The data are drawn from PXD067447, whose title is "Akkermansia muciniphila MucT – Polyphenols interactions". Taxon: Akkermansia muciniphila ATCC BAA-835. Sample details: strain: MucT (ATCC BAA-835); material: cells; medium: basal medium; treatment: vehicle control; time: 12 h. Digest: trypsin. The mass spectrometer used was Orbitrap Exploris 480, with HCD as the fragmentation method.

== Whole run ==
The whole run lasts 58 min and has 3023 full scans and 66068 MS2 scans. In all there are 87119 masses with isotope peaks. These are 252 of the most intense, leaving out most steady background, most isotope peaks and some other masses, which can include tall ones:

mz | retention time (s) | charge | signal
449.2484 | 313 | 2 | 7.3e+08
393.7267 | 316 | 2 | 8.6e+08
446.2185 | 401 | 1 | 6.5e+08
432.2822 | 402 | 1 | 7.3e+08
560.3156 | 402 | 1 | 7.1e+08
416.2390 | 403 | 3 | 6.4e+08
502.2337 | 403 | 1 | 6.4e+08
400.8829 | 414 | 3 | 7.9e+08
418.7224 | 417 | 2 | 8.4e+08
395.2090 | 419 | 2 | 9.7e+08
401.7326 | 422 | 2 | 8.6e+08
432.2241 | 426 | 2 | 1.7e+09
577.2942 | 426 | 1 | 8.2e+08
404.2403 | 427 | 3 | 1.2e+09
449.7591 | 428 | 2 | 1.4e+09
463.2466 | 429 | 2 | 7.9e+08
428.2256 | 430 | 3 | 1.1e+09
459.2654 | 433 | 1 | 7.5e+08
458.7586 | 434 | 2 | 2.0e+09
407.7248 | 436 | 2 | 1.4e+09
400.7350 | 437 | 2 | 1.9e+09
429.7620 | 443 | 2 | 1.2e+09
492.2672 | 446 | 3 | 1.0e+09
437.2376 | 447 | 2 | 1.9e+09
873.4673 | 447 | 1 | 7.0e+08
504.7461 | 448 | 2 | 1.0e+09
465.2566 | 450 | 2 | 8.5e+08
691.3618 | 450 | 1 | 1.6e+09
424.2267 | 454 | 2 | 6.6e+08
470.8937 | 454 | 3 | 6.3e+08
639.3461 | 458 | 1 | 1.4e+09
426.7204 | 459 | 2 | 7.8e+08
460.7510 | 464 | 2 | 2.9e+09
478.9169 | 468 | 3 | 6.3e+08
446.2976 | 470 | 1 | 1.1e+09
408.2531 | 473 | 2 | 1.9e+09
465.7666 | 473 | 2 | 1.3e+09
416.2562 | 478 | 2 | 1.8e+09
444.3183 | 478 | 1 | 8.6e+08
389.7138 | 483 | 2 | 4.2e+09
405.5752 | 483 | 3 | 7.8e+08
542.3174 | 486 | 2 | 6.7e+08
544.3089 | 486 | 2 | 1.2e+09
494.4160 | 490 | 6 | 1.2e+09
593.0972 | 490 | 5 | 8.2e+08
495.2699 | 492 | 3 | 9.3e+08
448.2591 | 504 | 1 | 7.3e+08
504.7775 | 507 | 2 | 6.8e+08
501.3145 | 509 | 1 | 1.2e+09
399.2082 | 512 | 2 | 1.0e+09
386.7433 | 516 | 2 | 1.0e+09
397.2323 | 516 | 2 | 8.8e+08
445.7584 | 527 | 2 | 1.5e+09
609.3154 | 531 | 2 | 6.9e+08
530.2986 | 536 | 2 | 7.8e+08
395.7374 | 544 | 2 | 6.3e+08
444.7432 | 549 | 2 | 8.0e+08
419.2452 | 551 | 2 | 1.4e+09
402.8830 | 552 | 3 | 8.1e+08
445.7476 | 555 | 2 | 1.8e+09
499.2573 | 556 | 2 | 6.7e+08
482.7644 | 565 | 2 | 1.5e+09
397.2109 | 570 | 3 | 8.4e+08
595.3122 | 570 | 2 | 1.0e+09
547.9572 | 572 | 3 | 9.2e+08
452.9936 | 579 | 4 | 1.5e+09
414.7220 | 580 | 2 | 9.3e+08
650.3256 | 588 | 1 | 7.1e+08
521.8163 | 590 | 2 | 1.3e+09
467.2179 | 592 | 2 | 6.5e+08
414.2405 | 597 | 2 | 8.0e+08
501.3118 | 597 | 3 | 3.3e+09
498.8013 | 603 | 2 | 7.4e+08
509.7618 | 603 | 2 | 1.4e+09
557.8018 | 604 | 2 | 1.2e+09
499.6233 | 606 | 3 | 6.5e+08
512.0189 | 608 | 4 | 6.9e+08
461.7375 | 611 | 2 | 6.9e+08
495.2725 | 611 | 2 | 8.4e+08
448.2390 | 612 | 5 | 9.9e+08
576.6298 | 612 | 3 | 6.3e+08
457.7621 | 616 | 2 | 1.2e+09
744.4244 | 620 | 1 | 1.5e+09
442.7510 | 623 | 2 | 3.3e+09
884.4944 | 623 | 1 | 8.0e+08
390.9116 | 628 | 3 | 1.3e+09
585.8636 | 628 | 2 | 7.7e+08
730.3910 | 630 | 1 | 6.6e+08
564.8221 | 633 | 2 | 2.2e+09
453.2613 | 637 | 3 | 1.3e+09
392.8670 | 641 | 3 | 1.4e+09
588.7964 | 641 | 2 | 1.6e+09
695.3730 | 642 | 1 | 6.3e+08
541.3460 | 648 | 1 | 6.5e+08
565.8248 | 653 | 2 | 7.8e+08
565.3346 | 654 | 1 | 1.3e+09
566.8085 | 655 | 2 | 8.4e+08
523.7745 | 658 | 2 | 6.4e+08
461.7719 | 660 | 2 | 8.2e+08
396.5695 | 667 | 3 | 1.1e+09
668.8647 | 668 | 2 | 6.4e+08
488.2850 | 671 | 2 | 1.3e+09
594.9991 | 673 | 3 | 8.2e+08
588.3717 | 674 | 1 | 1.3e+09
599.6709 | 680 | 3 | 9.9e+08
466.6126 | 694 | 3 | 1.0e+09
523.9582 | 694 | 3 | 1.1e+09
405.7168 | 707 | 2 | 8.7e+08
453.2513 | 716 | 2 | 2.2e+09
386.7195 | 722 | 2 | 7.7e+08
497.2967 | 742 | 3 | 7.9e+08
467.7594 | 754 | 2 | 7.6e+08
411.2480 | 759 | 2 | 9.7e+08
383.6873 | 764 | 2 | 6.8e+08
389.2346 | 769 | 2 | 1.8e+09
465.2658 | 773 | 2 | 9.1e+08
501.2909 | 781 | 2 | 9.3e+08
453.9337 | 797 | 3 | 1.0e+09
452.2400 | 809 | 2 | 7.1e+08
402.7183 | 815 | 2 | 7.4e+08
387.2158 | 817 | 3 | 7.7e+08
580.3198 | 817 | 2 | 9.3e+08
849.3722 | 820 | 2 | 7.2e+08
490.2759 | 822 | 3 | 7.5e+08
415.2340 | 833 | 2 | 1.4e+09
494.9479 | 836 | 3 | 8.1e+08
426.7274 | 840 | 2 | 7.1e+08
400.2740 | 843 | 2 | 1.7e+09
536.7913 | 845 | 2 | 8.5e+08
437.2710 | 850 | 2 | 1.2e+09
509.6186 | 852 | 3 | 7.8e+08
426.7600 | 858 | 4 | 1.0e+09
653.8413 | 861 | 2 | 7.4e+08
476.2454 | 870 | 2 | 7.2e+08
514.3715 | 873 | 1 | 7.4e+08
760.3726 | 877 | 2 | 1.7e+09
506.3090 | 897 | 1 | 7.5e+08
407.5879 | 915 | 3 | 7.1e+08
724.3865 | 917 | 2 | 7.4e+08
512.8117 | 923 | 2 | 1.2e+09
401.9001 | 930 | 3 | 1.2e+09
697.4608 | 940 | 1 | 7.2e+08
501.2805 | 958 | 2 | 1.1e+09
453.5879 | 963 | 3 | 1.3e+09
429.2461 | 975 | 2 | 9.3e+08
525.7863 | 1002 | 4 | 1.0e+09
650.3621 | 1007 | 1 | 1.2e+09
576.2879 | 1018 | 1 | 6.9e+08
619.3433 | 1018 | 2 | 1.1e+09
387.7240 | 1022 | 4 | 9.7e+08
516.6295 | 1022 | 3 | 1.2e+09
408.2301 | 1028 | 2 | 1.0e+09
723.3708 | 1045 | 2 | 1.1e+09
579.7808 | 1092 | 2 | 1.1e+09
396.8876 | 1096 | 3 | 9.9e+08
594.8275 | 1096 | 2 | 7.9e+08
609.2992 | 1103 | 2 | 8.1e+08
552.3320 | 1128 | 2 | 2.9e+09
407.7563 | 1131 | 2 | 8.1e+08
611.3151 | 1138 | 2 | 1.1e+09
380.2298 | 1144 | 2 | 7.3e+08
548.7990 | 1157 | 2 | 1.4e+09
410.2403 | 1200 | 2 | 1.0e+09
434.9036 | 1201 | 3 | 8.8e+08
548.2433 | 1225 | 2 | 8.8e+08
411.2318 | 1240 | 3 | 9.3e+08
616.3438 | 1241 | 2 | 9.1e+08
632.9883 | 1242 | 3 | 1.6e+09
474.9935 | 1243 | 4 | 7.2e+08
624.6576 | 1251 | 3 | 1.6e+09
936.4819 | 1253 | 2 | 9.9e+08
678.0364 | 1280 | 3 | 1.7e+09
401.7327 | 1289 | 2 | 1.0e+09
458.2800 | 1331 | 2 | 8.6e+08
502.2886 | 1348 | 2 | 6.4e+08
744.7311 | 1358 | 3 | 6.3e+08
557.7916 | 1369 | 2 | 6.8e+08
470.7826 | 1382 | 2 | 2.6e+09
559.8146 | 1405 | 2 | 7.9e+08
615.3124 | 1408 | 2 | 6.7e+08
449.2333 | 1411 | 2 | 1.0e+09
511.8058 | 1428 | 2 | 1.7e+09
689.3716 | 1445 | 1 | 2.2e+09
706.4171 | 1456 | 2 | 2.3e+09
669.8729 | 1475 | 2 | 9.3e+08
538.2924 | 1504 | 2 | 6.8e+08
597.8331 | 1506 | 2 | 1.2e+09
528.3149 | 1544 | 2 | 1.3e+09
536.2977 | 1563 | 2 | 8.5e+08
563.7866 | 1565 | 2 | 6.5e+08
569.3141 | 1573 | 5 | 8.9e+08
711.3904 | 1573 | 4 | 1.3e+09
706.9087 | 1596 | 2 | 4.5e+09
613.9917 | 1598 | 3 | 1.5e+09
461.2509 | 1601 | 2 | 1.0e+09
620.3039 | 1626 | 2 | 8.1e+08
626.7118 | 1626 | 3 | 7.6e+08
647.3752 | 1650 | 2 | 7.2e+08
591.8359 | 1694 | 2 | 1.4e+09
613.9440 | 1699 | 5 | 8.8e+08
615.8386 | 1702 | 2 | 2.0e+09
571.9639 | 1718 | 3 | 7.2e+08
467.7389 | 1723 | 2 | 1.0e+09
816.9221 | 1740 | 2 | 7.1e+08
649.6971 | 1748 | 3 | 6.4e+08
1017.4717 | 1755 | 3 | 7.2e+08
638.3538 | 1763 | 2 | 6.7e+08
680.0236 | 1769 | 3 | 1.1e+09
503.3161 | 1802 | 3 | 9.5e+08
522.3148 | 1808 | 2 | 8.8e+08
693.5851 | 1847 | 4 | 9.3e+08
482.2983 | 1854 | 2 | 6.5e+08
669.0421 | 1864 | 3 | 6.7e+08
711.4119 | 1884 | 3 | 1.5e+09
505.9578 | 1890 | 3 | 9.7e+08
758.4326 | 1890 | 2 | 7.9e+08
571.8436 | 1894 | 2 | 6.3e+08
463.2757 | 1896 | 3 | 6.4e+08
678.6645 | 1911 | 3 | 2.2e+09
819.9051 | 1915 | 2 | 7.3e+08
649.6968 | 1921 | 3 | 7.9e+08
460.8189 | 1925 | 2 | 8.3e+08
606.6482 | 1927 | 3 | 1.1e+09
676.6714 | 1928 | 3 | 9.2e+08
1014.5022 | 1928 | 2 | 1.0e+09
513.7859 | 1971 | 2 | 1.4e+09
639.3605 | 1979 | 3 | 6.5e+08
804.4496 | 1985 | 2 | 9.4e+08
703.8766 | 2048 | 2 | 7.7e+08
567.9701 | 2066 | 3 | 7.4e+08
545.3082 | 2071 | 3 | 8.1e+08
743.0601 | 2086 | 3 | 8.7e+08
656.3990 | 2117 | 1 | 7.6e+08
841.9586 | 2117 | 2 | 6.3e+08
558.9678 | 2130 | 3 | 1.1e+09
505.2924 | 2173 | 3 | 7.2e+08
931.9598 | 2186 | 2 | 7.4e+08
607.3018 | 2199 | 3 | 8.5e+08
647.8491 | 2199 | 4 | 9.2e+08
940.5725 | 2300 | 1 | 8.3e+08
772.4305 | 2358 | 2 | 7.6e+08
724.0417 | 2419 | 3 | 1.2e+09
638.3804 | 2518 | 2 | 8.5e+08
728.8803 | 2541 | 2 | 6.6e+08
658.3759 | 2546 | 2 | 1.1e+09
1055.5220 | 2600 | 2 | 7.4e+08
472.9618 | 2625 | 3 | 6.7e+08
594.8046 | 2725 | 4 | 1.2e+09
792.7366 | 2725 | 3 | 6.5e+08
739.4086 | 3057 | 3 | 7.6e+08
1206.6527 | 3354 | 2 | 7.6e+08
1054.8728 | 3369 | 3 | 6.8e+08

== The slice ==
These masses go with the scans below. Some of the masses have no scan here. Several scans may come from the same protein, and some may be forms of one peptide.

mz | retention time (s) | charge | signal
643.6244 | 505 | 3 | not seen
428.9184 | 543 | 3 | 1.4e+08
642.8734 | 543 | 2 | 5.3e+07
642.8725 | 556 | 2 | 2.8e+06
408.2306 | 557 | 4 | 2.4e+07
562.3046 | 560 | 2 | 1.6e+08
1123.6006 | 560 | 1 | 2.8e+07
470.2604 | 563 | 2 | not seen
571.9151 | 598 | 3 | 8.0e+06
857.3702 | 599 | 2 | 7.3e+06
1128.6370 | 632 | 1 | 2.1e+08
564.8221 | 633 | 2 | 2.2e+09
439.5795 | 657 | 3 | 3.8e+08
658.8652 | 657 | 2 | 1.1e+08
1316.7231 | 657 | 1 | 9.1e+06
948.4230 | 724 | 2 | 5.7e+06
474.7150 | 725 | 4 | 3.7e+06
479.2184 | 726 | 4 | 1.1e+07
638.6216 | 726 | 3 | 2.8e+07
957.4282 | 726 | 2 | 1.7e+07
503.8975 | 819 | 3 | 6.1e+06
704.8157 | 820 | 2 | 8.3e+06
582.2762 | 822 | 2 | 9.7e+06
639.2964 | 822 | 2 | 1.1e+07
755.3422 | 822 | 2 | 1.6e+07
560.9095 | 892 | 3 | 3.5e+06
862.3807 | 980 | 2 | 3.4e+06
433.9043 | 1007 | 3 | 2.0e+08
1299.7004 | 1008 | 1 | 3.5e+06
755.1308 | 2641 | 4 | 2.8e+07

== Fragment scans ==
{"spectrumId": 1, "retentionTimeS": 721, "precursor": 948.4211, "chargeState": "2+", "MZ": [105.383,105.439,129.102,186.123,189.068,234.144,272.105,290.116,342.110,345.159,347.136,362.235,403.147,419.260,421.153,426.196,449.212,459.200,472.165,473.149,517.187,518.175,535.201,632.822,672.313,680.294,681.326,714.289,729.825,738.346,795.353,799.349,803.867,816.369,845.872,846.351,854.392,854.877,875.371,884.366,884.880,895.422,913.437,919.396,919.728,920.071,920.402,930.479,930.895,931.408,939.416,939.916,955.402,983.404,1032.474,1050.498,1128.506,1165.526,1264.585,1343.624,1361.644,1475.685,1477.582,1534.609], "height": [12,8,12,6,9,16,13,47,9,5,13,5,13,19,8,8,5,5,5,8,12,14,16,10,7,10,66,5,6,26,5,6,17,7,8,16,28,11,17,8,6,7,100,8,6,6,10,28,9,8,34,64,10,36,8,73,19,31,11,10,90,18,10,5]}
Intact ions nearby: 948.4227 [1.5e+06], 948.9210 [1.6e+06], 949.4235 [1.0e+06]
Candidate: GMTMNPVDHPN(-nh3)GGGEGKSK
Match confidence: moderate, 70%
Protein: Large ribosomal subunit protein uL2 (rplB, B2UMT7), if the peptide is right
Peak annotations: 234.144 y2, 362.235 y3, 419.260 y4, 913.437 y10, 1050.498 y11, 1165.526 y12, 1264.585 y13, 1361.644 y14, 681.326 y14++, 1475.685 y15, 738.346 y15++, 803.867 y16++, 854.392 y17++, 189.068 b2, 290.116 b3, 421.153 b4, 535.201 b5, 846.351 b8, 983.404 b9, 1477.582 b15, 1534.609 b16, 875.371 b18++, 129.102 y1-H2O, 799.349 y9-NH3, 895.422 y10-H2O, 1032.474 y11-H2O, 1343.624 y14-H2O, 672.313 y14-H2O++, 729.825 y15-NH3++, 795.353 y16-NH3++, 845.872 y17-NH3++, 272.105 b3-H2O, 403.147 b4-H2O, 517.187 b5-H2O, 518.175 b5-NH3, 714.289 b7-NH3, 939.416 precursor-H2O++, 939.916 precursor-NH3++, 186.123 int GK, 347.136 int TMN, 426.196 int NPVD, 449.212 int PVDH

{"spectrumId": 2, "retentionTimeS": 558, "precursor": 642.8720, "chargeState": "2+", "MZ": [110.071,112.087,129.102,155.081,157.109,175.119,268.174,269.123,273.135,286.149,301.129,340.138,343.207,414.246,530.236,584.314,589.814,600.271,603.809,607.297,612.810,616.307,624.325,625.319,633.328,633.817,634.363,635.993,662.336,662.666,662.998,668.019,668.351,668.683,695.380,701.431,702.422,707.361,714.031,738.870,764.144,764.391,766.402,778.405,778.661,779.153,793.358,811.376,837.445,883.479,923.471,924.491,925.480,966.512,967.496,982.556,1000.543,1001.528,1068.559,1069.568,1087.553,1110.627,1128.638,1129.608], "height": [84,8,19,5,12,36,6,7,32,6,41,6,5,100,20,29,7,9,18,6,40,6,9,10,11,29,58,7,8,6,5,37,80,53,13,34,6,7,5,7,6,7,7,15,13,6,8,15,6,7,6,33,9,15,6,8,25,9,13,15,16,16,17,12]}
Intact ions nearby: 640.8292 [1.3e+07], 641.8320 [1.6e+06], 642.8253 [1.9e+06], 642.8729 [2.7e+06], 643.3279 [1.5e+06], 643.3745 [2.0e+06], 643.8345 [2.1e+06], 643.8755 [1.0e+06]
Candidate: RKPSDSVIVQR
Match confidence: very high, 99%
Protein: Large ribosomal subunit protein uL2 (rplB, B2UMT7)
Peak annotations: 175.119 y1, 701.431 y6, 1000.543 y9, 1128.638 y10, 584.314 b5, 1110.627 b10, 157.109 y1-H2O, 286.149 y2-NH3, 268.174 b2-NH3, 634.363 precursor-NH3++, 112.087 immonium R-NH3

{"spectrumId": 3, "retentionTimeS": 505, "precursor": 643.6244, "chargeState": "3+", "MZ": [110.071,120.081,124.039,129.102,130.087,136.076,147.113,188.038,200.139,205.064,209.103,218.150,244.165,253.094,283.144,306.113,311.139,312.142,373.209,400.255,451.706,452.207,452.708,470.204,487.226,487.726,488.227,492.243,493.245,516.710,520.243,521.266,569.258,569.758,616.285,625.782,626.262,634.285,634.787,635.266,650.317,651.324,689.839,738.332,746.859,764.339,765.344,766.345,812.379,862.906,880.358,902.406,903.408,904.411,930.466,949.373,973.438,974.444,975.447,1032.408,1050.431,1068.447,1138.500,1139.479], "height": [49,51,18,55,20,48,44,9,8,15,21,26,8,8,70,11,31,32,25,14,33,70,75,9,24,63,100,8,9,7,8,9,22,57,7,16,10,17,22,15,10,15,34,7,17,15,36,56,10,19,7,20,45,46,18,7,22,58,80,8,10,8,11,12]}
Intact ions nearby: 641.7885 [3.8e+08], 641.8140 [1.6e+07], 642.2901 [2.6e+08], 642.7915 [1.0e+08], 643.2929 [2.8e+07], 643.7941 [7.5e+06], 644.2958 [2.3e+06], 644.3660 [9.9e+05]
Candidate: GM(ox)TMNPVDHPNGGGEGKSK
Match confidence: high, 90%
Protein: Large ribosomal subunit protein uL2 (rplB, B2UMT7)
Peak annotations: 147.113 y1, 930.466 y10, 689.839 y14++, 746.859 y15++, 812.379 y16++, 862.906 y17++, 205.064 b2, 306.113 b3, 129.102 y1-H2O, 130.087 y1-NH3, 110.071 immonium H

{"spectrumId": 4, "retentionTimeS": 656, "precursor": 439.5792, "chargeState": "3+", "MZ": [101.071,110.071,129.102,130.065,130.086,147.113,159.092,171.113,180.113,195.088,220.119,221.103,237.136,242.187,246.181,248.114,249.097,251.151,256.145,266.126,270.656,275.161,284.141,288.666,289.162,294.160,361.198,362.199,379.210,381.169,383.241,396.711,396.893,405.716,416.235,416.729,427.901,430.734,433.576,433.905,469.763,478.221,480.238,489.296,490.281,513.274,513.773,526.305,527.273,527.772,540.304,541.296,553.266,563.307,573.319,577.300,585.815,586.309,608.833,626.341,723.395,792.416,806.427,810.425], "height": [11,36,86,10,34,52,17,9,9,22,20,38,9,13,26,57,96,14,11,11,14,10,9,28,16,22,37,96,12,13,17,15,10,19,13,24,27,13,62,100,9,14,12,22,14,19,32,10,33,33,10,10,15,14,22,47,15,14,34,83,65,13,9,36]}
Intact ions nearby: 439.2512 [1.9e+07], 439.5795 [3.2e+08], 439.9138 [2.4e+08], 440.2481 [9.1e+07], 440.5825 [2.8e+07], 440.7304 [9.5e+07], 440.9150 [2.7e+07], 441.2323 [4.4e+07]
Candidate: QHLKSPWGHVK
Match confidence: very high, 99%
Protein: Large ribosomal subunit protein uL2 (rplB, B2UMT7)
Peak annotations: 147.113 y1, 246.181 y2, 383.241 y3, 626.341 y5, 723.395 y6, 362.199 y6++, 810.425 y7, 405.716 y7++, 469.763 y8++, 526.305 y9++, 396.893 y10+++, 266.126 b2, 379.210 b3, 585.815 b10++, 129.102 y1-H2O, 130.086 y1-NH3, 792.416 y7-H2O, 396.711 y7-H2O++, 248.114 b2-H2O, 249.097 b2-NH3, 361.198 b3-H2O, 489.296 b4-H2O, 490.281 b4-NH3, 577.300 b5-NH3, 288.666 b5-H2O++, 289.162 b5-NH3++, 527.273 b9-H2O++, 101.071 a1, 433.576 precursor-H2O+++, 433.905 precursor-NH3+++, 195.088 int GH, 237.136 int HV, 242.187 int LK, 251.151 int HL, 256.145 int PW-CO, 284.141 int PW, 381.169 int WGH, 478.221 int PWGH, 480.238 int WGHV, 110.071 immonium H, 159.092 immonium W, 527.772 b9-H2O++ M+1

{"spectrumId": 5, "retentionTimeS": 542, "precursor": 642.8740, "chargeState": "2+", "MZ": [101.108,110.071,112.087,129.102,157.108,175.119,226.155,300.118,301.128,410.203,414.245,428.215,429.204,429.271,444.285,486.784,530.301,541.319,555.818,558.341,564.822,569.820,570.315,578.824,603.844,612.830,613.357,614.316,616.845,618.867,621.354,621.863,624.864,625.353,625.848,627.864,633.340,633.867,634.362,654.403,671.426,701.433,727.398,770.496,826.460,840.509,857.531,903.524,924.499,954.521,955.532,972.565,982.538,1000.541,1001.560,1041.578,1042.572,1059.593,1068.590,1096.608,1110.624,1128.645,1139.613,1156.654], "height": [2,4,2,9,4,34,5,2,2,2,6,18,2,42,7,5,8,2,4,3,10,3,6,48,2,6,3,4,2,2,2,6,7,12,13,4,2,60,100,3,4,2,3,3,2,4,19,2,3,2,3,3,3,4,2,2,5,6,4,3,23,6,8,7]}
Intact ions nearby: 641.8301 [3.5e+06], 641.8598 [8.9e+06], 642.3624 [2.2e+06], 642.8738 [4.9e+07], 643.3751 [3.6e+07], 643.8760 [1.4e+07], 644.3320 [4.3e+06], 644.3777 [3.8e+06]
Candidate: KPSDSVIVQRR
Match confidence: very high, 99%
Protein: Large ribosomal subunit protein uL2 (rplB, B2UMT7)
Peak annotations: 175.119 y1, 558.341 y4, 671.426 y5, 770.496 y6, 857.531 y7, 429.271 y7++, 972.565 y8, 486.784 y8++, 1059.593 y9, 530.301 y9++, 1156.654 y10, 578.824 y10++, 226.155 b2, 428.215 b4, 614.316 b6, 727.398 b7, 826.460 b8, 954.521 b9, 1110.624 b10, 555.818 b10++, 157.108 y1-H2O, 541.319 y4-NH3, 654.403 y5-NH3, 840.509 y7-NH3, 955.532 y8-NH3, 1041.578 y9-H2O, 1042.572 y9-NH3, 1139.613 y10-NH3, 569.820 y10-H2O++, 570.315 y10-NH3++, 410.203 b4-H2O, 101.108 a1, 633.867 precursor-H2O++, 634.362 precursor-NH3++, 300.118 int PSD, 112.087 immonium R-NH3

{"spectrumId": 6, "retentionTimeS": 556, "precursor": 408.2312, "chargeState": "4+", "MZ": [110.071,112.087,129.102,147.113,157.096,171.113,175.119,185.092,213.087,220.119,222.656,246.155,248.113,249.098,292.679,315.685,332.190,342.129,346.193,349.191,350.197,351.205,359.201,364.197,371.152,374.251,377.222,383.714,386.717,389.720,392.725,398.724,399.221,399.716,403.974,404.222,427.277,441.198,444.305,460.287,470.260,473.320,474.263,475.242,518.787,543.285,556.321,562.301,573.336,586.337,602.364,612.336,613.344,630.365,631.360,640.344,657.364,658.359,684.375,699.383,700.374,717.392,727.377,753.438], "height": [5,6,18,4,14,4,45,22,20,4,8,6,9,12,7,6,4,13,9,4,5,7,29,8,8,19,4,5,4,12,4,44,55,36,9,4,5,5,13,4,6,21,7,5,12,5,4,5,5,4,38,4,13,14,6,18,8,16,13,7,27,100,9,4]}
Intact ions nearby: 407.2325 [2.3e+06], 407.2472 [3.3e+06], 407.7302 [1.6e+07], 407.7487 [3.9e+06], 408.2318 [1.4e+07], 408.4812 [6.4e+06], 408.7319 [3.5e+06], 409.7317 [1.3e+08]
Relative to scan 4, the neutral mass is about 313.18 Da heavier. The peaks in common include scan 4's y1. Moved by the same mass, divided by the ion's charge: scan 4's y6++ to 518.787 (y9++ here), y7++ to 562.301 (y10++ here).
Candidate: QHLKSPWGHVKGQK
Match confidence: high, 90%
Protein: Large ribosomal subunit protein uL2 (rplB, B2UMT7)
Peak annotations: 147.113 y1, 332.190 y3, 460.287 y4, 753.438 y7, 377.222 y7++, 470.260 y8++, 518.787 y9++, 562.301 y10++, 346.193 b6++, 129.102 y1-H2O, 248.113 b2-H2O, 249.098 b2-NH3, 403.974 precursor-NH3++++, 110.071 immonium H, 404.222 precursor-NH3++++ M+1

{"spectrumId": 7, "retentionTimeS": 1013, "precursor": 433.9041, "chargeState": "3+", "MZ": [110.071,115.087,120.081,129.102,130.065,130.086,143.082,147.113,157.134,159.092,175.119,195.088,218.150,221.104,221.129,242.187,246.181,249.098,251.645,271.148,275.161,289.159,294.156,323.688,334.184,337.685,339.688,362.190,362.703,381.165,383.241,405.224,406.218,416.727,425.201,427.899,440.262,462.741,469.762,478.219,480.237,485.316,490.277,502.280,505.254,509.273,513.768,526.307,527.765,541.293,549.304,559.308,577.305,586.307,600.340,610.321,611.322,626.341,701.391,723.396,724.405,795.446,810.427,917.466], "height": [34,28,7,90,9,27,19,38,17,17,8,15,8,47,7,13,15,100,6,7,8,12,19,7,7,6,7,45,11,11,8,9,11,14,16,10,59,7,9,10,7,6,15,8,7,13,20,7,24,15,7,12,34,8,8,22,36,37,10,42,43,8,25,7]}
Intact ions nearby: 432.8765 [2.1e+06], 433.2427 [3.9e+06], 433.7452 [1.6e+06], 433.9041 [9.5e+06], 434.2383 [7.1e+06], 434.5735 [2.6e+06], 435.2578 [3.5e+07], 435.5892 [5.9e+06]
Relative to scan 4, the neutral mass is about 17.03 Da lighter. Recurring here: that scan's y1, y2, y3, y5, y6, y7, y8++ and y9++. Shifted by that mass: scan 4's b2 to 249.098.
Candidate: (pyro)-QHLKSPWGHVK
Match confidence: very high, 99%
Protein: Large ribosomal subunit protein uL2 (rplB, B2UMT7)
Peak annotations: 147.113 y1, 246.181 y2, 383.241 y3, 440.262 y4, 626.341 y5, 723.396 y6, 810.427 y7, 469.762 y8++, 526.307 y9++, 249.098 b2, 490.277 b4, 577.305 b5, 289.159 b5++, 337.685 b6++, 917.466 b8, 527.765 b9++, 129.102 y1-H2O, 130.086 y1-NH3, 221.104 a2, 334.184 a3, 427.899 precursor-H2O+++, 195.088 int GH, 242.187 int LK, 294.156 int GHV, 381.165 int WGH, 478.219 int PWGH, 480.237 int WGHV, 110.071 immonium H, 159.092 immonium W

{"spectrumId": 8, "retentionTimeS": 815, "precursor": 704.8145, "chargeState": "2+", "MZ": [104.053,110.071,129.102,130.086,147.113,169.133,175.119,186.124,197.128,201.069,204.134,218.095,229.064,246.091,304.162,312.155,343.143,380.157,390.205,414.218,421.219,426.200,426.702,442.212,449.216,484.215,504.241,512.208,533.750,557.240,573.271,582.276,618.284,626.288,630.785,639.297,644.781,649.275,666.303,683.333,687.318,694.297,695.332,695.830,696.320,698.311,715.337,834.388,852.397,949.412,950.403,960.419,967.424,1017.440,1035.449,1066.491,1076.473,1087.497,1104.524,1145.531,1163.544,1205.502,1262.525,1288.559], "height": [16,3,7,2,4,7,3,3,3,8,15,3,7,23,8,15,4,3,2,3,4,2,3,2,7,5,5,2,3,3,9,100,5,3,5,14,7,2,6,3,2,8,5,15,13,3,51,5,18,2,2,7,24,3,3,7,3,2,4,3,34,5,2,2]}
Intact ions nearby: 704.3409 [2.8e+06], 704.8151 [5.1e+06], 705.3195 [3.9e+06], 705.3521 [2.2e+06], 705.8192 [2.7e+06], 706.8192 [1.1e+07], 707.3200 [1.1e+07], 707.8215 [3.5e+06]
Candidate: MNPVDHPNGGGEGK
Match confidence: very high, 99%
Protein: Large ribosomal subunit protein uL2 (rplB, B2UMT7)
Peak annotations: 147.113 y1, 204.134 y2, 504.241 y6, 618.284 y7, 715.337 y8, 852.397 y9, 426.702 y9++, 967.424 y10, 484.215 y10++, 1066.491 y11, 533.750 y11++, 1163.544 y12, 582.276 y12++, 639.297 y13++, 246.091 b2, 343.143 b3, 442.212 b4, 557.240 b5, 694.297 b6, 1205.502 b12, 1262.525 b13, 129.102 y1-H2O, 130.086 y1-NH3, 186.124 y2-H2O, 698.311 y8-NH3, 834.388 y9-H2O, 949.412 y10-H2O, 950.403 y10-NH3, 1145.531 y12-H2O, 573.271 y12-H2O++, 630.785 y13-NH3++, 229.064 b2-NH3, 218.095 a2, 414.218 a4, 666.303 a6, 169.133 int PV-CO, 197.128 int PV, 312.155 int PVD, 426.200 int NPVD, 449.216 int PVDH, 512.208 int PNGGGE, 104.053 immonium M, 110.071 immonium H

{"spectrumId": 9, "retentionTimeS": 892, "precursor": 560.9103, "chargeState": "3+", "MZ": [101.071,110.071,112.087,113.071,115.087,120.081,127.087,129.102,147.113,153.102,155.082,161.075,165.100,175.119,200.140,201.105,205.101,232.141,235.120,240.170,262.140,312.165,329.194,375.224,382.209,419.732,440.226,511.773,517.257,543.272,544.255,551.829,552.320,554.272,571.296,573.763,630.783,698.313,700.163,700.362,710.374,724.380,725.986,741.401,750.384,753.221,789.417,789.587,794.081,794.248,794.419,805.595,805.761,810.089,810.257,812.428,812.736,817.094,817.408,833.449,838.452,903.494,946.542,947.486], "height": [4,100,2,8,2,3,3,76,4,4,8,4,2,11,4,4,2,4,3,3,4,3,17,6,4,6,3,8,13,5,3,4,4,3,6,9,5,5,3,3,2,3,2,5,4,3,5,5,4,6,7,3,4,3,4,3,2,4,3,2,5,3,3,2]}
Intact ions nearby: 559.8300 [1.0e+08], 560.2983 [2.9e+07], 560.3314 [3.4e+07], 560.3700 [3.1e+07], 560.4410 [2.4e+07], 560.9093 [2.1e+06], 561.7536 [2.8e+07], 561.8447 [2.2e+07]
Candidate: GMTMNPVDHPN(-nh3)GGGEGK
Match confidence: very low, 30%
Protein: Large ribosomal subunit protein uL2 (rplB, B2UMT7), if the peptide is right
Peak annotations: 147.113 y1, 698.313 y8, 573.763 y12++, 630.783 y13++, 129.102 y1-H2O, 161.075 a2, 110.071 immonium H

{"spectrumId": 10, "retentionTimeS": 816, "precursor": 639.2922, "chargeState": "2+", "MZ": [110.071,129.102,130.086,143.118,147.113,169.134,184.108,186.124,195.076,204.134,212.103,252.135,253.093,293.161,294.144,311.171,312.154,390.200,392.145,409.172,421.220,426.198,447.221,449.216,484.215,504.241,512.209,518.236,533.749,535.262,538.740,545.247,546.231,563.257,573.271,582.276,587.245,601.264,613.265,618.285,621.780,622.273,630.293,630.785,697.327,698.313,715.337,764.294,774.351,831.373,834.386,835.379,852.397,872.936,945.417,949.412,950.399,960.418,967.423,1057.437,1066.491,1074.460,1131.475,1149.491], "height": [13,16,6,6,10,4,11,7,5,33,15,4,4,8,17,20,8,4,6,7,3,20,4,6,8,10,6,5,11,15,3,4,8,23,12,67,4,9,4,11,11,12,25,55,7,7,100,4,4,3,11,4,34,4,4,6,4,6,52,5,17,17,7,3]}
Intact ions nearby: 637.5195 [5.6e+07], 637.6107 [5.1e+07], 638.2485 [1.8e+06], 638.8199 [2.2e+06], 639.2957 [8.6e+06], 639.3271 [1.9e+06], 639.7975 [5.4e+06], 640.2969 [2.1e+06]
Against scan 8, the neutral mass is about 131.04 Da lighter. The two peak together, so the shorter may have broken off the longer in the ion source. Recurring here: that scan's y7, y8, y9, y10, y10++, y11, y11++ and y12++. Moved by the same mass: that scan's b3 to 212.103 (b2 here), b4 to 311.171 (b3 here), b5 to 426.198 (b4 here), b6 to 563.257 (b5 here), b12 to 1074.460 (b11 here).
Candidate: NPVDHPNGGGEGK
Match confidence: high, 90%
Protein: Large ribosomal subunit protein uL2 (rplB, B2UMT7)
Peak annotations: 147.113 y1, 204.134 y2, 390.200 y4, 447.221 y5, 504.241 y6, 618.285 y7, 715.337 y8, 852.397 y9, 967.423 y10, 484.215 y10++, 1066.491 y11, 533.749 y11++, 582.276 y12++, 212.103 b2, 311.171 b3, 426.198 b4, 563.257 b5, 774.351 b7, 831.373 b8, 945.417 b10, 1074.460 b11, 1131.475 b12, 129.102 y1-H2O, 130.086 y1-NH3, 186.124 y2-H2O, 697.327 y8-H2O, 698.313 y8-NH3, 834.386 y9-H2O, 949.412 y10-H2O, 950.399 y10-NH3, 573.271 y12-H2O++, 195.076 b2-NH3, 293.161 b3-H2O, 294.144 b3-NH3, 409.172 b4-NH3, 545.247 b5-H2O, 546.231 b5-NH3, 1057.437 b11-NH3, 184.108 a2, 535.262 a5, 630.293 precursor-H2O++, 630.785 precursor-NH3++, 253.093 int DH, 312.154 int PVD, 449.216 int PVDH, 512.209 int PNGGGE, 110.071 immonium H

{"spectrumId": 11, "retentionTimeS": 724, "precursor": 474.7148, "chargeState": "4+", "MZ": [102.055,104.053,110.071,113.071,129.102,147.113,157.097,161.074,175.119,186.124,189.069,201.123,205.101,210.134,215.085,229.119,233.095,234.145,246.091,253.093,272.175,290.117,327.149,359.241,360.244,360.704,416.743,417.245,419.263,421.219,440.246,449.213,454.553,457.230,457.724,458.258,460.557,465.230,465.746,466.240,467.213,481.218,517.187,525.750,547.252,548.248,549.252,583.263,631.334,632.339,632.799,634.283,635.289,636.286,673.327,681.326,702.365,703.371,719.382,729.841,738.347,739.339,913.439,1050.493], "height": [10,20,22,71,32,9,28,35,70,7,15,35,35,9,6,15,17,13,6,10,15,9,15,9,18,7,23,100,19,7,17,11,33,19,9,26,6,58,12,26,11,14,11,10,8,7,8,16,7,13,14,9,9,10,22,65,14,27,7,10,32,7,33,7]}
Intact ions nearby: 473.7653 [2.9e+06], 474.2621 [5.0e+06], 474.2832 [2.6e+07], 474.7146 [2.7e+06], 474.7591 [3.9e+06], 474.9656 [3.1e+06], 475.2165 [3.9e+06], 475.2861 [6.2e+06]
Candidate: GMTMNPVDHPN(-nh3)GGGEGKSK
Match confidence: moderate, 70%
Protein: Large ribosomal subunit protein uL2 (rplB, B2UMT7), if the peptide is right
Peak annotations: 147.113 y1, 234.145 y2, 419.263 y4, 210.134 y4++, 913.439 y10, 1050.493 y11, 525.750 y11++, 583.263 y12++, 632.799 y13++, 681.326 y14++, 454.553 y14+++, 738.347 y15++, 189.069 b2, 290.117 b3, 129.102 y1-H2O, 729.841 y15-NH3++, 517.187 b5-H2O, 161.074 a2, 449.213 int PVDH, 102.055 immonium E, 104.053 immonium M, 110.071 immonium H

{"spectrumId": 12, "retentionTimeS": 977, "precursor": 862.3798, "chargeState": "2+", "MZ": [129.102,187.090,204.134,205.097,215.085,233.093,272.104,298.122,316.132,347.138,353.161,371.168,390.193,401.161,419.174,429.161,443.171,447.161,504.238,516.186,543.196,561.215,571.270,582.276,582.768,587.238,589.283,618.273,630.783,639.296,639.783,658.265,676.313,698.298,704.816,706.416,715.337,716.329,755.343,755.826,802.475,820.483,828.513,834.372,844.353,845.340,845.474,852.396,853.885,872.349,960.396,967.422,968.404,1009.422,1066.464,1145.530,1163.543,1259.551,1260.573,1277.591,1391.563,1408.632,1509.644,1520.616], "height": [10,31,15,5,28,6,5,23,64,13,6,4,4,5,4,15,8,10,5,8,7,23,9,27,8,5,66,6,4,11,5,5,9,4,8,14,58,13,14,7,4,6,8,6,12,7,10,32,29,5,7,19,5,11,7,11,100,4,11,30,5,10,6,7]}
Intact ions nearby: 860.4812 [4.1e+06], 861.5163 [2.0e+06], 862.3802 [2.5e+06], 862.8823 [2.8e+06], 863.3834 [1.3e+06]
Relative to scan 8, this peptide measures about 315.13 Da heavier. Recurring here: that scan's y2, y6, y8, y9, y10, y12, y12++ and y13++. Shifted by that mass: that scan's b2 to 561.215 (b5 here), b3 to 658.265 (b6 here), b6 to 1009.422 (b9 here), b12 to 1520.616 (b15 here).
Candidate: (+26)-GMTMNPVDHPNGGGEGK
Match confidence: high, 85%
Protein: Large ribosomal subunit protein uL2 (rplB, B2UMT7)
Peak annotations: 204.134 y2, 390.193 y4, 504.238 y6, 715.337 y8, 852.396 y9, 967.422 y10, 1163.543 y12, 582.276 y12++, 1277.591 y13, 639.296 y13++, 1408.632 y14, 704.816 y14++, 755.343 y15++, 215.085 b2, 316.132 b3, 561.215 b5, 658.265 b6, 1009.422 b9, 1520.616 b15, 129.102 y1-H2O, 1145.530 y12-H2O, 1260.573 y13-NH3, 630.783 y13-NH3++, 298.122 b3-H2O, 429.161 b4-H2O, 187.090 a2, 233.093 int MT, 347.138 int TMN

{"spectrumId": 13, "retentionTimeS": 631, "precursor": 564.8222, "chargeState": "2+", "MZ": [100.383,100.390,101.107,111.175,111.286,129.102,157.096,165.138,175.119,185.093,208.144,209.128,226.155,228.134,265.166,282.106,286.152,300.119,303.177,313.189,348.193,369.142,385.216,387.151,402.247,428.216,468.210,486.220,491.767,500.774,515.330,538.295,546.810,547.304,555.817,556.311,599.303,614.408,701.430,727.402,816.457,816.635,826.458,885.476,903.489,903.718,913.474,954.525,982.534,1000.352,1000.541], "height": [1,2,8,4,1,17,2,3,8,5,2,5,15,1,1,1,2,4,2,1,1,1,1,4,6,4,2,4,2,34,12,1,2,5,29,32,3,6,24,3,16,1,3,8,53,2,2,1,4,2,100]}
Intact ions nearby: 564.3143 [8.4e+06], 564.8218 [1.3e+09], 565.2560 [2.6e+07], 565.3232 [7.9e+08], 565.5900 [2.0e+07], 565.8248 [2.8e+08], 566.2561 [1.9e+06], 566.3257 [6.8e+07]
Compared with scan 2, this peptide measures about 156.10 Da lighter. The peaks in common include that scan's y1, y6 and y9. Shifted by that mass: scan 2's b5 to 428.216 (b4 here), b10 to 954.525 (b9 here).
Candidate: KPSDSVIVQR
Match confidence: very high, 99%
Protein: Large ribosomal subunit protein uL2 (rplB, B2UMT7)
Peak annotations: 175.119 y1, 303.177 y2, 402.247 y3, 515.330 y4, 701.430 y6, 816.457 y7, 903.489 y8, 1000.541 y9, 500.774 y9++, 226.155 b2, 313.189 b3, 428.216 b4, 727.402 b7, 954.525 b9, 286.152 y2-NH3, 385.216 y3-NH3, 885.476 y8-H2O, 982.534 y9-H2O, 491.767 y9-H2O++, 208.144 b2-H2O, 209.128 b2-NH3, 101.107 a1, 555.817 precursor-H2O++, 556.311 precursor-NH3++, 157.096 int PS-CO, 185.093 int PS, 228.134 int VQ, 282.106 int PSD-H2O, 300.119 int PSD, 387.151 int PSDS, 486.220 int PSDSV, 599.303 int PSDSVI

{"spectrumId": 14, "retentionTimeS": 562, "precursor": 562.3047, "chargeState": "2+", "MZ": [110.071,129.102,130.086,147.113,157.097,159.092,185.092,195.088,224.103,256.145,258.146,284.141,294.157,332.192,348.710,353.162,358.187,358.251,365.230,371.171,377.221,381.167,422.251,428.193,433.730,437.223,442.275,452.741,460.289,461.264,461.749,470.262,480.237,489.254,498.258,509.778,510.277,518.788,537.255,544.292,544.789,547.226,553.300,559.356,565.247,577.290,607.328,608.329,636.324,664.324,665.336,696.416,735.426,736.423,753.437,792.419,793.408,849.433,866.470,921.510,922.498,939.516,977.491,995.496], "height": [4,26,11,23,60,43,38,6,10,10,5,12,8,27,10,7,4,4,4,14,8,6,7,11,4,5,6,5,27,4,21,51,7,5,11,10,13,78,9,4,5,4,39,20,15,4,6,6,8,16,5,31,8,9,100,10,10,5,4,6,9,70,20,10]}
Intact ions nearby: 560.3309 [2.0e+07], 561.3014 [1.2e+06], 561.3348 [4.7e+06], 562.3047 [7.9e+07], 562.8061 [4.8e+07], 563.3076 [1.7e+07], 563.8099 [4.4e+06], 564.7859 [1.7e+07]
Compared with scan 6, the neutral mass is about 506.30 Da lighter. The peaks in common include scan 6's y1, y3, y4, y7, y7++, y8++ and y9++.
Candidate: SPWGHVKGQK
Match confidence: very high, 99%
Protein: Large ribosomal subunit protein uL2 (rplB, B2UMT7)
Peak annotations: 147.113 y1, 332.192 y3, 460.289 y4, 559.356 y5, 696.416 y6, 348.710 y6++, 753.437 y7, 377.221 y7++, 939.516 y8, 470.262 y8++, 518.788 y9++, 185.092 b2, 371.171 b3, 428.193 b4, 565.247 b5, 664.324 b6, 792.419 b7, 849.433 b8, 977.491 b9, 489.254 b9++, 129.102 y1-H2O, 130.086 y1-NH3, 258.146 y2-NH3, 442.275 y4-H2O, 922.498 y8-NH3, 461.749 y8-NH3++, 510.277 y9-NH3++, 353.162 b3-H2O, 157.097 a2, 537.255 a5, 636.324 a6, 553.300 precursor-H2O++, 195.088 int GH, 256.145 int PW-CO, 284.141 int PW, 294.157 int GHV, 365.230 int HVK, 381.167 int WGH, 422.251 int GHVK, 480.237 int WGHV, 577.290 int PWGHV, 110.071 immonium H, 159.092 immonium W

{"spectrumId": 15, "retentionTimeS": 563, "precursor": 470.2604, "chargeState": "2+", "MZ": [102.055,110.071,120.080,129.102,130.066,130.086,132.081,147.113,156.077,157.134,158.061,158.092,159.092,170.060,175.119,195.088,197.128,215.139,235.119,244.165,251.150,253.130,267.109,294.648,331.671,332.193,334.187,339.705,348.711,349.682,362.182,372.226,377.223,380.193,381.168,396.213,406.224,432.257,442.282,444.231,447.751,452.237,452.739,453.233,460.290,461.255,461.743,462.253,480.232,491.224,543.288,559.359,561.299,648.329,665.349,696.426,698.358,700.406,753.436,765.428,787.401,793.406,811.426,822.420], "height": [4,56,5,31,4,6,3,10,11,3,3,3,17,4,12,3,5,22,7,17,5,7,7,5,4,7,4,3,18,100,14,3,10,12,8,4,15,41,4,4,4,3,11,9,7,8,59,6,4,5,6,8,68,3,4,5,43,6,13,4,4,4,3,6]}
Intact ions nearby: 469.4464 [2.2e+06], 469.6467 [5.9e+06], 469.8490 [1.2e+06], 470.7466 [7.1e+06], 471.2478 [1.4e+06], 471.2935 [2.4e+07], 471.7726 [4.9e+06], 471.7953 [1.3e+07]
Compared with scan 14, this peptide measures about 184.09 Da lighter. The peaks in common include that scan's y1, y3, y4, y5, y6, y6++, y7 and y7++. Moved by the same mass: scan 14's b5 to 381.168 (b3 here), b6 to 480.232 (b4 here), b8 to 665.349 (b6 here), b9 to 793.406 (b7 here).
Candidate: WGHVKGQK
Match confidence: very high, 99%
Protein: Large ribosomal subunit protein uL2 (rplB, B2UMT7)
Peak annotations: 147.113 y1, 332.193 y3, 460.290 y4, 559.359 y5, 696.426 y6, 348.711 y6++, 753.436 y7, 377.223 y7++, 381.168 b3, 480.232 b4, 665.349 b6, 793.406 b7, 129.102 y1-H2O, 130.086 y1-NH3, 648.329 b6-NH3, 461.255 precursor-H2O++, 461.743 precursor-NH3++, 110.071 immonium H, 159.092 immonium W

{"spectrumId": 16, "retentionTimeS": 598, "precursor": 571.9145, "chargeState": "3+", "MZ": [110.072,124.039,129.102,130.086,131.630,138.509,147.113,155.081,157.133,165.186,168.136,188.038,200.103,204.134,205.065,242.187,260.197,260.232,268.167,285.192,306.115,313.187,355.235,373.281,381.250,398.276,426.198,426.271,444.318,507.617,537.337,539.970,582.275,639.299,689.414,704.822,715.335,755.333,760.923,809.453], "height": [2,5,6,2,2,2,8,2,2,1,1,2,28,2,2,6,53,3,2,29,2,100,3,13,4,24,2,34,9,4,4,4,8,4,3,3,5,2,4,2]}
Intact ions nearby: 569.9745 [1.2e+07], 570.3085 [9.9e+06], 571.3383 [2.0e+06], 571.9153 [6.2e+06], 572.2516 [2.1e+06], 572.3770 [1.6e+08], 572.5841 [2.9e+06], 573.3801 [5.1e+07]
Compared with scan 3, the neutral mass is about 215.13 Da lighter. Recurring here: scan 3's b2, b3 and y1. Moved by the same mass, divided by the ion's charge: scan 3's y10 to 715.335 (y8 here), y14++ to 582.275 (y12++ here), y15++ to 639.299 (y13++ here), y16++ to 704.822 (y14++ here), y17++ to 755.333 (y15++ here).
Candidate: GM(ox)TMNPVDHPNGGGEGK
Match confidence: high, 90%
Protein: Large ribosomal subunit protein uL2 (rplB, B2UMT7)
Peak annotations: 147.113 y1, 204.134 y2, 715.335 y8, 582.275 y12++, 639.299 y13++, 704.822 y14++, 755.333 y15++, 205.065 b2, 306.115 b3, 129.102 y1-H2O, 130.086 y1-NH3, 110.072 immonium H

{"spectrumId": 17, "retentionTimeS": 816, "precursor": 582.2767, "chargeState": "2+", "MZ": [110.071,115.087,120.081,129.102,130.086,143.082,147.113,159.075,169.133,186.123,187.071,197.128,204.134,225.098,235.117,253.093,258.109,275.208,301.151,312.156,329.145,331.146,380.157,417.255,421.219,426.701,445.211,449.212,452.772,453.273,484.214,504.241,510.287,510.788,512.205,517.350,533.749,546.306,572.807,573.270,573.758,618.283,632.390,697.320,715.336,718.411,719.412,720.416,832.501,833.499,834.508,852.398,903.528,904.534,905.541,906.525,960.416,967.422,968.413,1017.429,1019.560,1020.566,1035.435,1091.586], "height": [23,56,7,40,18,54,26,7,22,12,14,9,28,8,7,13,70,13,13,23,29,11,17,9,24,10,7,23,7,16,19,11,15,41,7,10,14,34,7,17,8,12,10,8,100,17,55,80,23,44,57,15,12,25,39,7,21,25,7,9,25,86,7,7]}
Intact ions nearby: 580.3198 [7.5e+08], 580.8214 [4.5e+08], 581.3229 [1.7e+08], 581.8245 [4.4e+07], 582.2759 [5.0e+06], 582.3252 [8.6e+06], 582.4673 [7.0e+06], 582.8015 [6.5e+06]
Compared with scan 10, this peptide measures about 114.03 Da lighter. The two peak together, so the shorter may have broken off the longer in the ion source. Shared peaks include that scan's y2, y6, y7, y8, y9, y10, y10++ and y11++. Moved by the same mass: scan 10's b11 to 960.416 (b10 here), b12 to 1017.429 (b11 here).
Candidate: PVDHPNGGGEGK
Match confidence: very high, 99%
Protein: Large ribosomal subunit protein uL2 (rplB, B2UMT7)
Peak annotations: 147.113 y1, 204.134 y2, 504.241 y6, 618.283 y7, 715.336 y8, 852.398 y9, 426.701 y9++, 967.422 y10, 484.214 y10++, 533.749 y11++, 197.128 b2, 312.156 b3, 449.212 b4, 960.416 b10, 1017.429 b11, 129.102 y1-H2O, 130.086 y1-NH3, 186.123 y2-H2O, 697.320 y8-H2O, 169.133 a2, 421.219 a4, 573.270 precursor-H2O++, 573.758 precursor-NH3++, 110.071 immonium H

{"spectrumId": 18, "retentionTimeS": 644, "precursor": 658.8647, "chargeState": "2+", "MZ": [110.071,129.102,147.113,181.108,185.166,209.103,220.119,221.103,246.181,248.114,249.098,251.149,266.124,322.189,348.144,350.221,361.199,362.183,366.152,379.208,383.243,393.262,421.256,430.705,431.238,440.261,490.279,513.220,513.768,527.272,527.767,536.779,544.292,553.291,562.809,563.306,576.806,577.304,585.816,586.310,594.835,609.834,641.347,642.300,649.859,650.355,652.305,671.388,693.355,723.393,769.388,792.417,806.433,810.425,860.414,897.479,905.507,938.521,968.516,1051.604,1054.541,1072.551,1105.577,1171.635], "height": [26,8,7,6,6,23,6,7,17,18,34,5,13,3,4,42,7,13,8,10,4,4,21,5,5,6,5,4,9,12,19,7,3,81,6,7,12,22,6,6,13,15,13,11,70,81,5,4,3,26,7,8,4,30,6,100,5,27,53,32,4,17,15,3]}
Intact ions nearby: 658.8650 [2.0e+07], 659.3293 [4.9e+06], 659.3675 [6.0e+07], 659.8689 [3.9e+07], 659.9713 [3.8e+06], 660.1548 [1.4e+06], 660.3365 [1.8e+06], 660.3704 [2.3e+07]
Same neutral mass as scan 4, at another charge and at about the same time. Recurring here: that scan's b2, b3, b10++, y1, y2, y3, y6 and y7.
Candidate: QHLKSPWGHVK
Match confidence: very high, 99%
Protein: Large ribosomal subunit protein uL2 (rplB, B2UMT7)
Peak annotations: 147.113 y1, 246.181 y2, 383.243 y3, 440.261 y4, 723.393 y6, 810.425 y7, 938.521 y8, 1051.604 y9, 594.835 y10++, 266.124 b2, 379.208 b3, 585.816 b10++, 129.102 y1-H2O, 792.417 y7-H2O, 1171.635 y10-NH3, 248.114 b2-H2O, 249.098 b2-NH3, 361.199 b3-H2O, 362.183 b3-NH3, 490.279 b4-NH3, 577.304 b5-NH3, 527.272 b9-H2O++, 527.767 b9-NH3++, 576.806 b10-H2O++, 649.859 precursor-H2O++, 650.355 precursor-NH3++, 251.149 int HL, 110.071 immonium H
Looks chimeric with: VLHAPERPGDVK (2+, m/z 659.37): 350.221 b3, 421.256 b4, 897.479 y8, 968.516 y9, 1072.551 b10, 1105.577 y10

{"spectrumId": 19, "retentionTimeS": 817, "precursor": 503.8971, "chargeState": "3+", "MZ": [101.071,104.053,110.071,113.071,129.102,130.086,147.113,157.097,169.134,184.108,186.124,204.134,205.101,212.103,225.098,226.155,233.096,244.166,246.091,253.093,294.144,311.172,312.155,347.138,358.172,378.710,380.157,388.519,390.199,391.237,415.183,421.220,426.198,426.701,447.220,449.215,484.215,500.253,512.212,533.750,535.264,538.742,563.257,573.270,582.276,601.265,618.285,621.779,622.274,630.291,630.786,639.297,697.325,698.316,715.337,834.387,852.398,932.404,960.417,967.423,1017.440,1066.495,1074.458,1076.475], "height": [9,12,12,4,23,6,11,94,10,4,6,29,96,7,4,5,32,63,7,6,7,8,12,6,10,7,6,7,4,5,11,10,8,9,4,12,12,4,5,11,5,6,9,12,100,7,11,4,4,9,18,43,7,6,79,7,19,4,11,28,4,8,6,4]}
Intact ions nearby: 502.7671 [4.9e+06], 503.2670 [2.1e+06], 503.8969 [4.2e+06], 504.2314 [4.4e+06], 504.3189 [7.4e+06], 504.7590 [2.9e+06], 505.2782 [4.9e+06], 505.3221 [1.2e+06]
Relative to scan 8, this peptide measures about 101.06 Da heavier. The two peak together, so the shorter may have broken off the longer in the ion source. Recurring here: scan 8's y9, y9++, y10, y10++, y11, y11++, y12++ and y13++. Shifted by that mass: scan 8's b2 to 347.138 (b3 here).
Candidate: TMNPVDHPNGGGEGK
Match confidence: very high, 99%
Protein: Large ribosomal subunit protein uL2 (rplB, B2UMT7)
Peak annotations: 147.113 y1, 204.134 y2, 390.199 y4, 447.220 y5, 618.285 y7, 715.337 y8, 358.172 y8++, 852.398 y9, 426.701 y9++, 967.423 y10, 484.215 y10++, 1066.495 y11, 533.750 y11++, 582.276 y12++, 388.519 y12+++, 639.297 y13++, 233.096 b2, 347.138 b3, 129.102 y1-H2O, 130.086 y1-NH3, 186.124 y2-H2O, 697.325 y8-H2O, 698.316 y8-NH3, 834.387 y9-H2O, 573.270 y12-H2O++, 630.291 y13-H2O++, 630.786 y13-NH3++, 205.101 a2, 184.108 int NP-CO, 212.103 int NP, 225.098 int DH-CO, 246.091 int MN, 253.093 int DH, 311.172 int NPV, 312.155 int PVD, 426.198 int NPVD, 449.215 int PVDH, 512.212 int PNGGGE, 104.053 immonium M, 110.071 immonium H

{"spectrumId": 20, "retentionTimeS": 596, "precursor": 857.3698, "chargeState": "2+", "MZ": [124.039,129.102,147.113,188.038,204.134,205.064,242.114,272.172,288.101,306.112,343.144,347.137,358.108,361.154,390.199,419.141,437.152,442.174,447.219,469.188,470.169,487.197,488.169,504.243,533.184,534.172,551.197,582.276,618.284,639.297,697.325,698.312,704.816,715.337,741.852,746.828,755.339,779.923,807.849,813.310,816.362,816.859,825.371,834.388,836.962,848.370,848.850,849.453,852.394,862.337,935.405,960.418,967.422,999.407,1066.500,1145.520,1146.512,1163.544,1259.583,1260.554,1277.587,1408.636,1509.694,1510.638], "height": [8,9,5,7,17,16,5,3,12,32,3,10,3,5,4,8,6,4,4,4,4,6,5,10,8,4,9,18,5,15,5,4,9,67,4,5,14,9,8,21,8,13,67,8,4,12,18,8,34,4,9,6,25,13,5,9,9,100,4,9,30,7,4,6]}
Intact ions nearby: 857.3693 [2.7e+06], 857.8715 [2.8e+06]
The same neutral mass as scan 16, in a different charge state and at about the same time. Recurring here: scan 16's b3, y1, y2, y8, y12++, y13++, y14++ and y15++.
Candidate: GM(ox)TMNPVDHPNGGGEGK
Match confidence: very high, 99%
Protein: Large ribosomal subunit protein uL2 (rplB, B2UMT7)
Peak annotations: 147.113 y1, 204.134 y2, 390.199 y4, 447.219 y5, 504.243 y6, 618.284 y7, 715.337 y8, 852.394 y9, 967.422 y10, 1066.500 y11, 1163.544 y12, 582.276 y12++, 1277.587 y13, 639.297 y13++, 1408.636 y14, 704.816 y14++, 755.339 y15++, 205.064 b2, 306.112 b3, 437.152 b4, 551.197 b5, 862.337 b8, 999.407 b9, 129.102 y1-H2O, 697.325 y8-H2O, 698.312 y8-NH3, 834.388 y9-H2O, 1146.512 y12-NH3, 1259.583 y13-H2O, 1260.554 y13-NH3, 746.828 y15-NH3++, 242.114 b3-CH4SO, 288.101 b3-H2O, 419.141 b4-H2O, 487.197 b5-CH4SO, 533.184 b5-H2O, 534.172 b5-NH3, 935.405 b9-CH4SO, 825.371 precursor-CH4SO++, 848.370 precursor-H2O++, 848.850 precursor-NH3++, 343.144 int MNP, 347.137 int TMN

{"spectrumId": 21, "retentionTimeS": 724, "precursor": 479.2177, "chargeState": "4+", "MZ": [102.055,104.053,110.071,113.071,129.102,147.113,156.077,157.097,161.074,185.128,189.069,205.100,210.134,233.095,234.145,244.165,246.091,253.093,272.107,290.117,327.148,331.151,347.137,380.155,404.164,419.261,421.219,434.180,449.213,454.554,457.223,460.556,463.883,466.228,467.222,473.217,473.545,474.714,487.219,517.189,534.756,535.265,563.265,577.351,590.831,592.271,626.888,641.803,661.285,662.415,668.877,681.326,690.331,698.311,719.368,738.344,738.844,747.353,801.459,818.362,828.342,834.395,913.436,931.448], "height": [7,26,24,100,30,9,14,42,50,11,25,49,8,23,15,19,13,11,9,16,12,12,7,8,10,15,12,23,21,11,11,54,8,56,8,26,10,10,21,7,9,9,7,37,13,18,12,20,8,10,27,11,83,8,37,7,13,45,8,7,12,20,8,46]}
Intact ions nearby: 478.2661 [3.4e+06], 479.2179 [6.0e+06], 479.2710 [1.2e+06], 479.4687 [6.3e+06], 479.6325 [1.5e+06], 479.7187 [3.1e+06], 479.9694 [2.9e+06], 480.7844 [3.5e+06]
Candidate: GMTMNPVDHPN(deam)GGGEGKSK
Match confidence: very high, 99%
Protein: Large ribosomal subunit protein uL2 (rplB, B2UMT7)
Peak annotations: 147.113 y1, 234.145 y2, 419.261 y4, 210.134 y4++, 719.368 y8, 834.395 y9, 931.448 y10, 466.228 y10++, 534.756 y11++, 592.271 y12++, 641.803 y13++, 690.331 y14++, 460.556 y14+++, 747.353 y15++, 189.069 b2, 290.117 b3, 129.102 y1-H2O, 913.436 y10-H2O, 457.223 y10-H2O++, 681.326 y14-H2O++, 738.344 y15-H2O++, 738.844 y15-NH3++, 272.107 b3-H2O, 517.189 b5-H2O, 828.342 b8-H2O, 161.074 a2, 474.714 precursor-H2O++++, 205.100 int MT-CO, 233.095 int MT, 246.091 int MN, 253.093 int DH, 347.137 int TMN, 449.213 int PVDH, 102.055 immonium E, 104.053 immonium M, 110.071 immonium H

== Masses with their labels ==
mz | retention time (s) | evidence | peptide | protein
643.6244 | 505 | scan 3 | GM(ox)TMNPVDHPNGGGEGKSK | rplB
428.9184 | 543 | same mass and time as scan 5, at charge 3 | KPSDSVIVQRR | rplB
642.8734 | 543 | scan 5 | KPSDSVIVQRR | rplB
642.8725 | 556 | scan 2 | RKPSDSVIVQR | rplB
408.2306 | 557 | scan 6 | QHLKSPWGHVKGQK | rplB
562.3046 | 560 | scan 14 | SPWGHVKGQK | rplB
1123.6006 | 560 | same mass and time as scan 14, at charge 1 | SPWGHVKGQK | rplB
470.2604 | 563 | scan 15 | WGHVKGQK | rplB
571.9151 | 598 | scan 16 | GM(ox)TMNPVDHPNGGGEGK | rplB
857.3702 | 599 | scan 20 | GM(ox)TMNPVDHPNGGGEGK | rplB
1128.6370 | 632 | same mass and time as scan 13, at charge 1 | KPSDSVIVQR | rplB
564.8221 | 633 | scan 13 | KPSDSVIVQR | rplB
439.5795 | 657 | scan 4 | QHLKSPWGHVK | rplB
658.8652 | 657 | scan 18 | QHLKSPWGHVK | rplB
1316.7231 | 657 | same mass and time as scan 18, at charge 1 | QHLKSPWGHVK | rplB
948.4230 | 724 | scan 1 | GMTMNPVDHPN(-nh3)GGGEGKSK (uncertain) | rplB, if the peptide is right
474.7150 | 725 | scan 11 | GMTMNPVDHPN(-nh3)GGGEGKSK (uncertain) | rplB, if the peptide is right
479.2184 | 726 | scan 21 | GMTMNPVDHPN(deam)GGGEGKSK | rplB
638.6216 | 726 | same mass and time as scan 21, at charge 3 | GMTMNPVDHPN(deam)GGGEGKSK | rplB
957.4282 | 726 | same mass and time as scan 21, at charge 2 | GMTMNPVDHPN(deam)GGGEGKSK | rplB
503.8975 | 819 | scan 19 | TMNPVDHPNGGGEGK | rplB
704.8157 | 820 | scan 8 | MNPVDHPNGGGEGK | rplB
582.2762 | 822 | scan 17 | PVDHPNGGGEGK | rplB
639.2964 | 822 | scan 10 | NPVDHPNGGGEGK | rplB
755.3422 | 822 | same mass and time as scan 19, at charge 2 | TMNPVDHPNGGGEGK | rplB
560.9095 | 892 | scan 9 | GMTMNPVDHPN(-nh3)GGGEGK (only a guess) | rplB, if the peptide is right
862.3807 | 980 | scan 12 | (+26)-GMTMNPVDHPNGGGEGK | rplB
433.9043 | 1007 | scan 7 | (pyro)-QHLKSPWGHVK | rplB
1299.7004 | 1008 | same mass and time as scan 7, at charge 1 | (pyro)-QHLKSPWGHVK | rplB
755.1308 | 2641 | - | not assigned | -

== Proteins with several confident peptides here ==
- Scans 2, 3, 4, 5, 6, 7, 8, 10, 12, 13, 14, 15, 16, 17, 18, 19, 20 and 21: 13 peptides of Large ribosomal subunit protein uL2 (rplB, B2UMT7). These scans cover residues 222-240, 246-259 and 264-275 of its 278 residues. Scans 1, 9 and 11 may belong here too.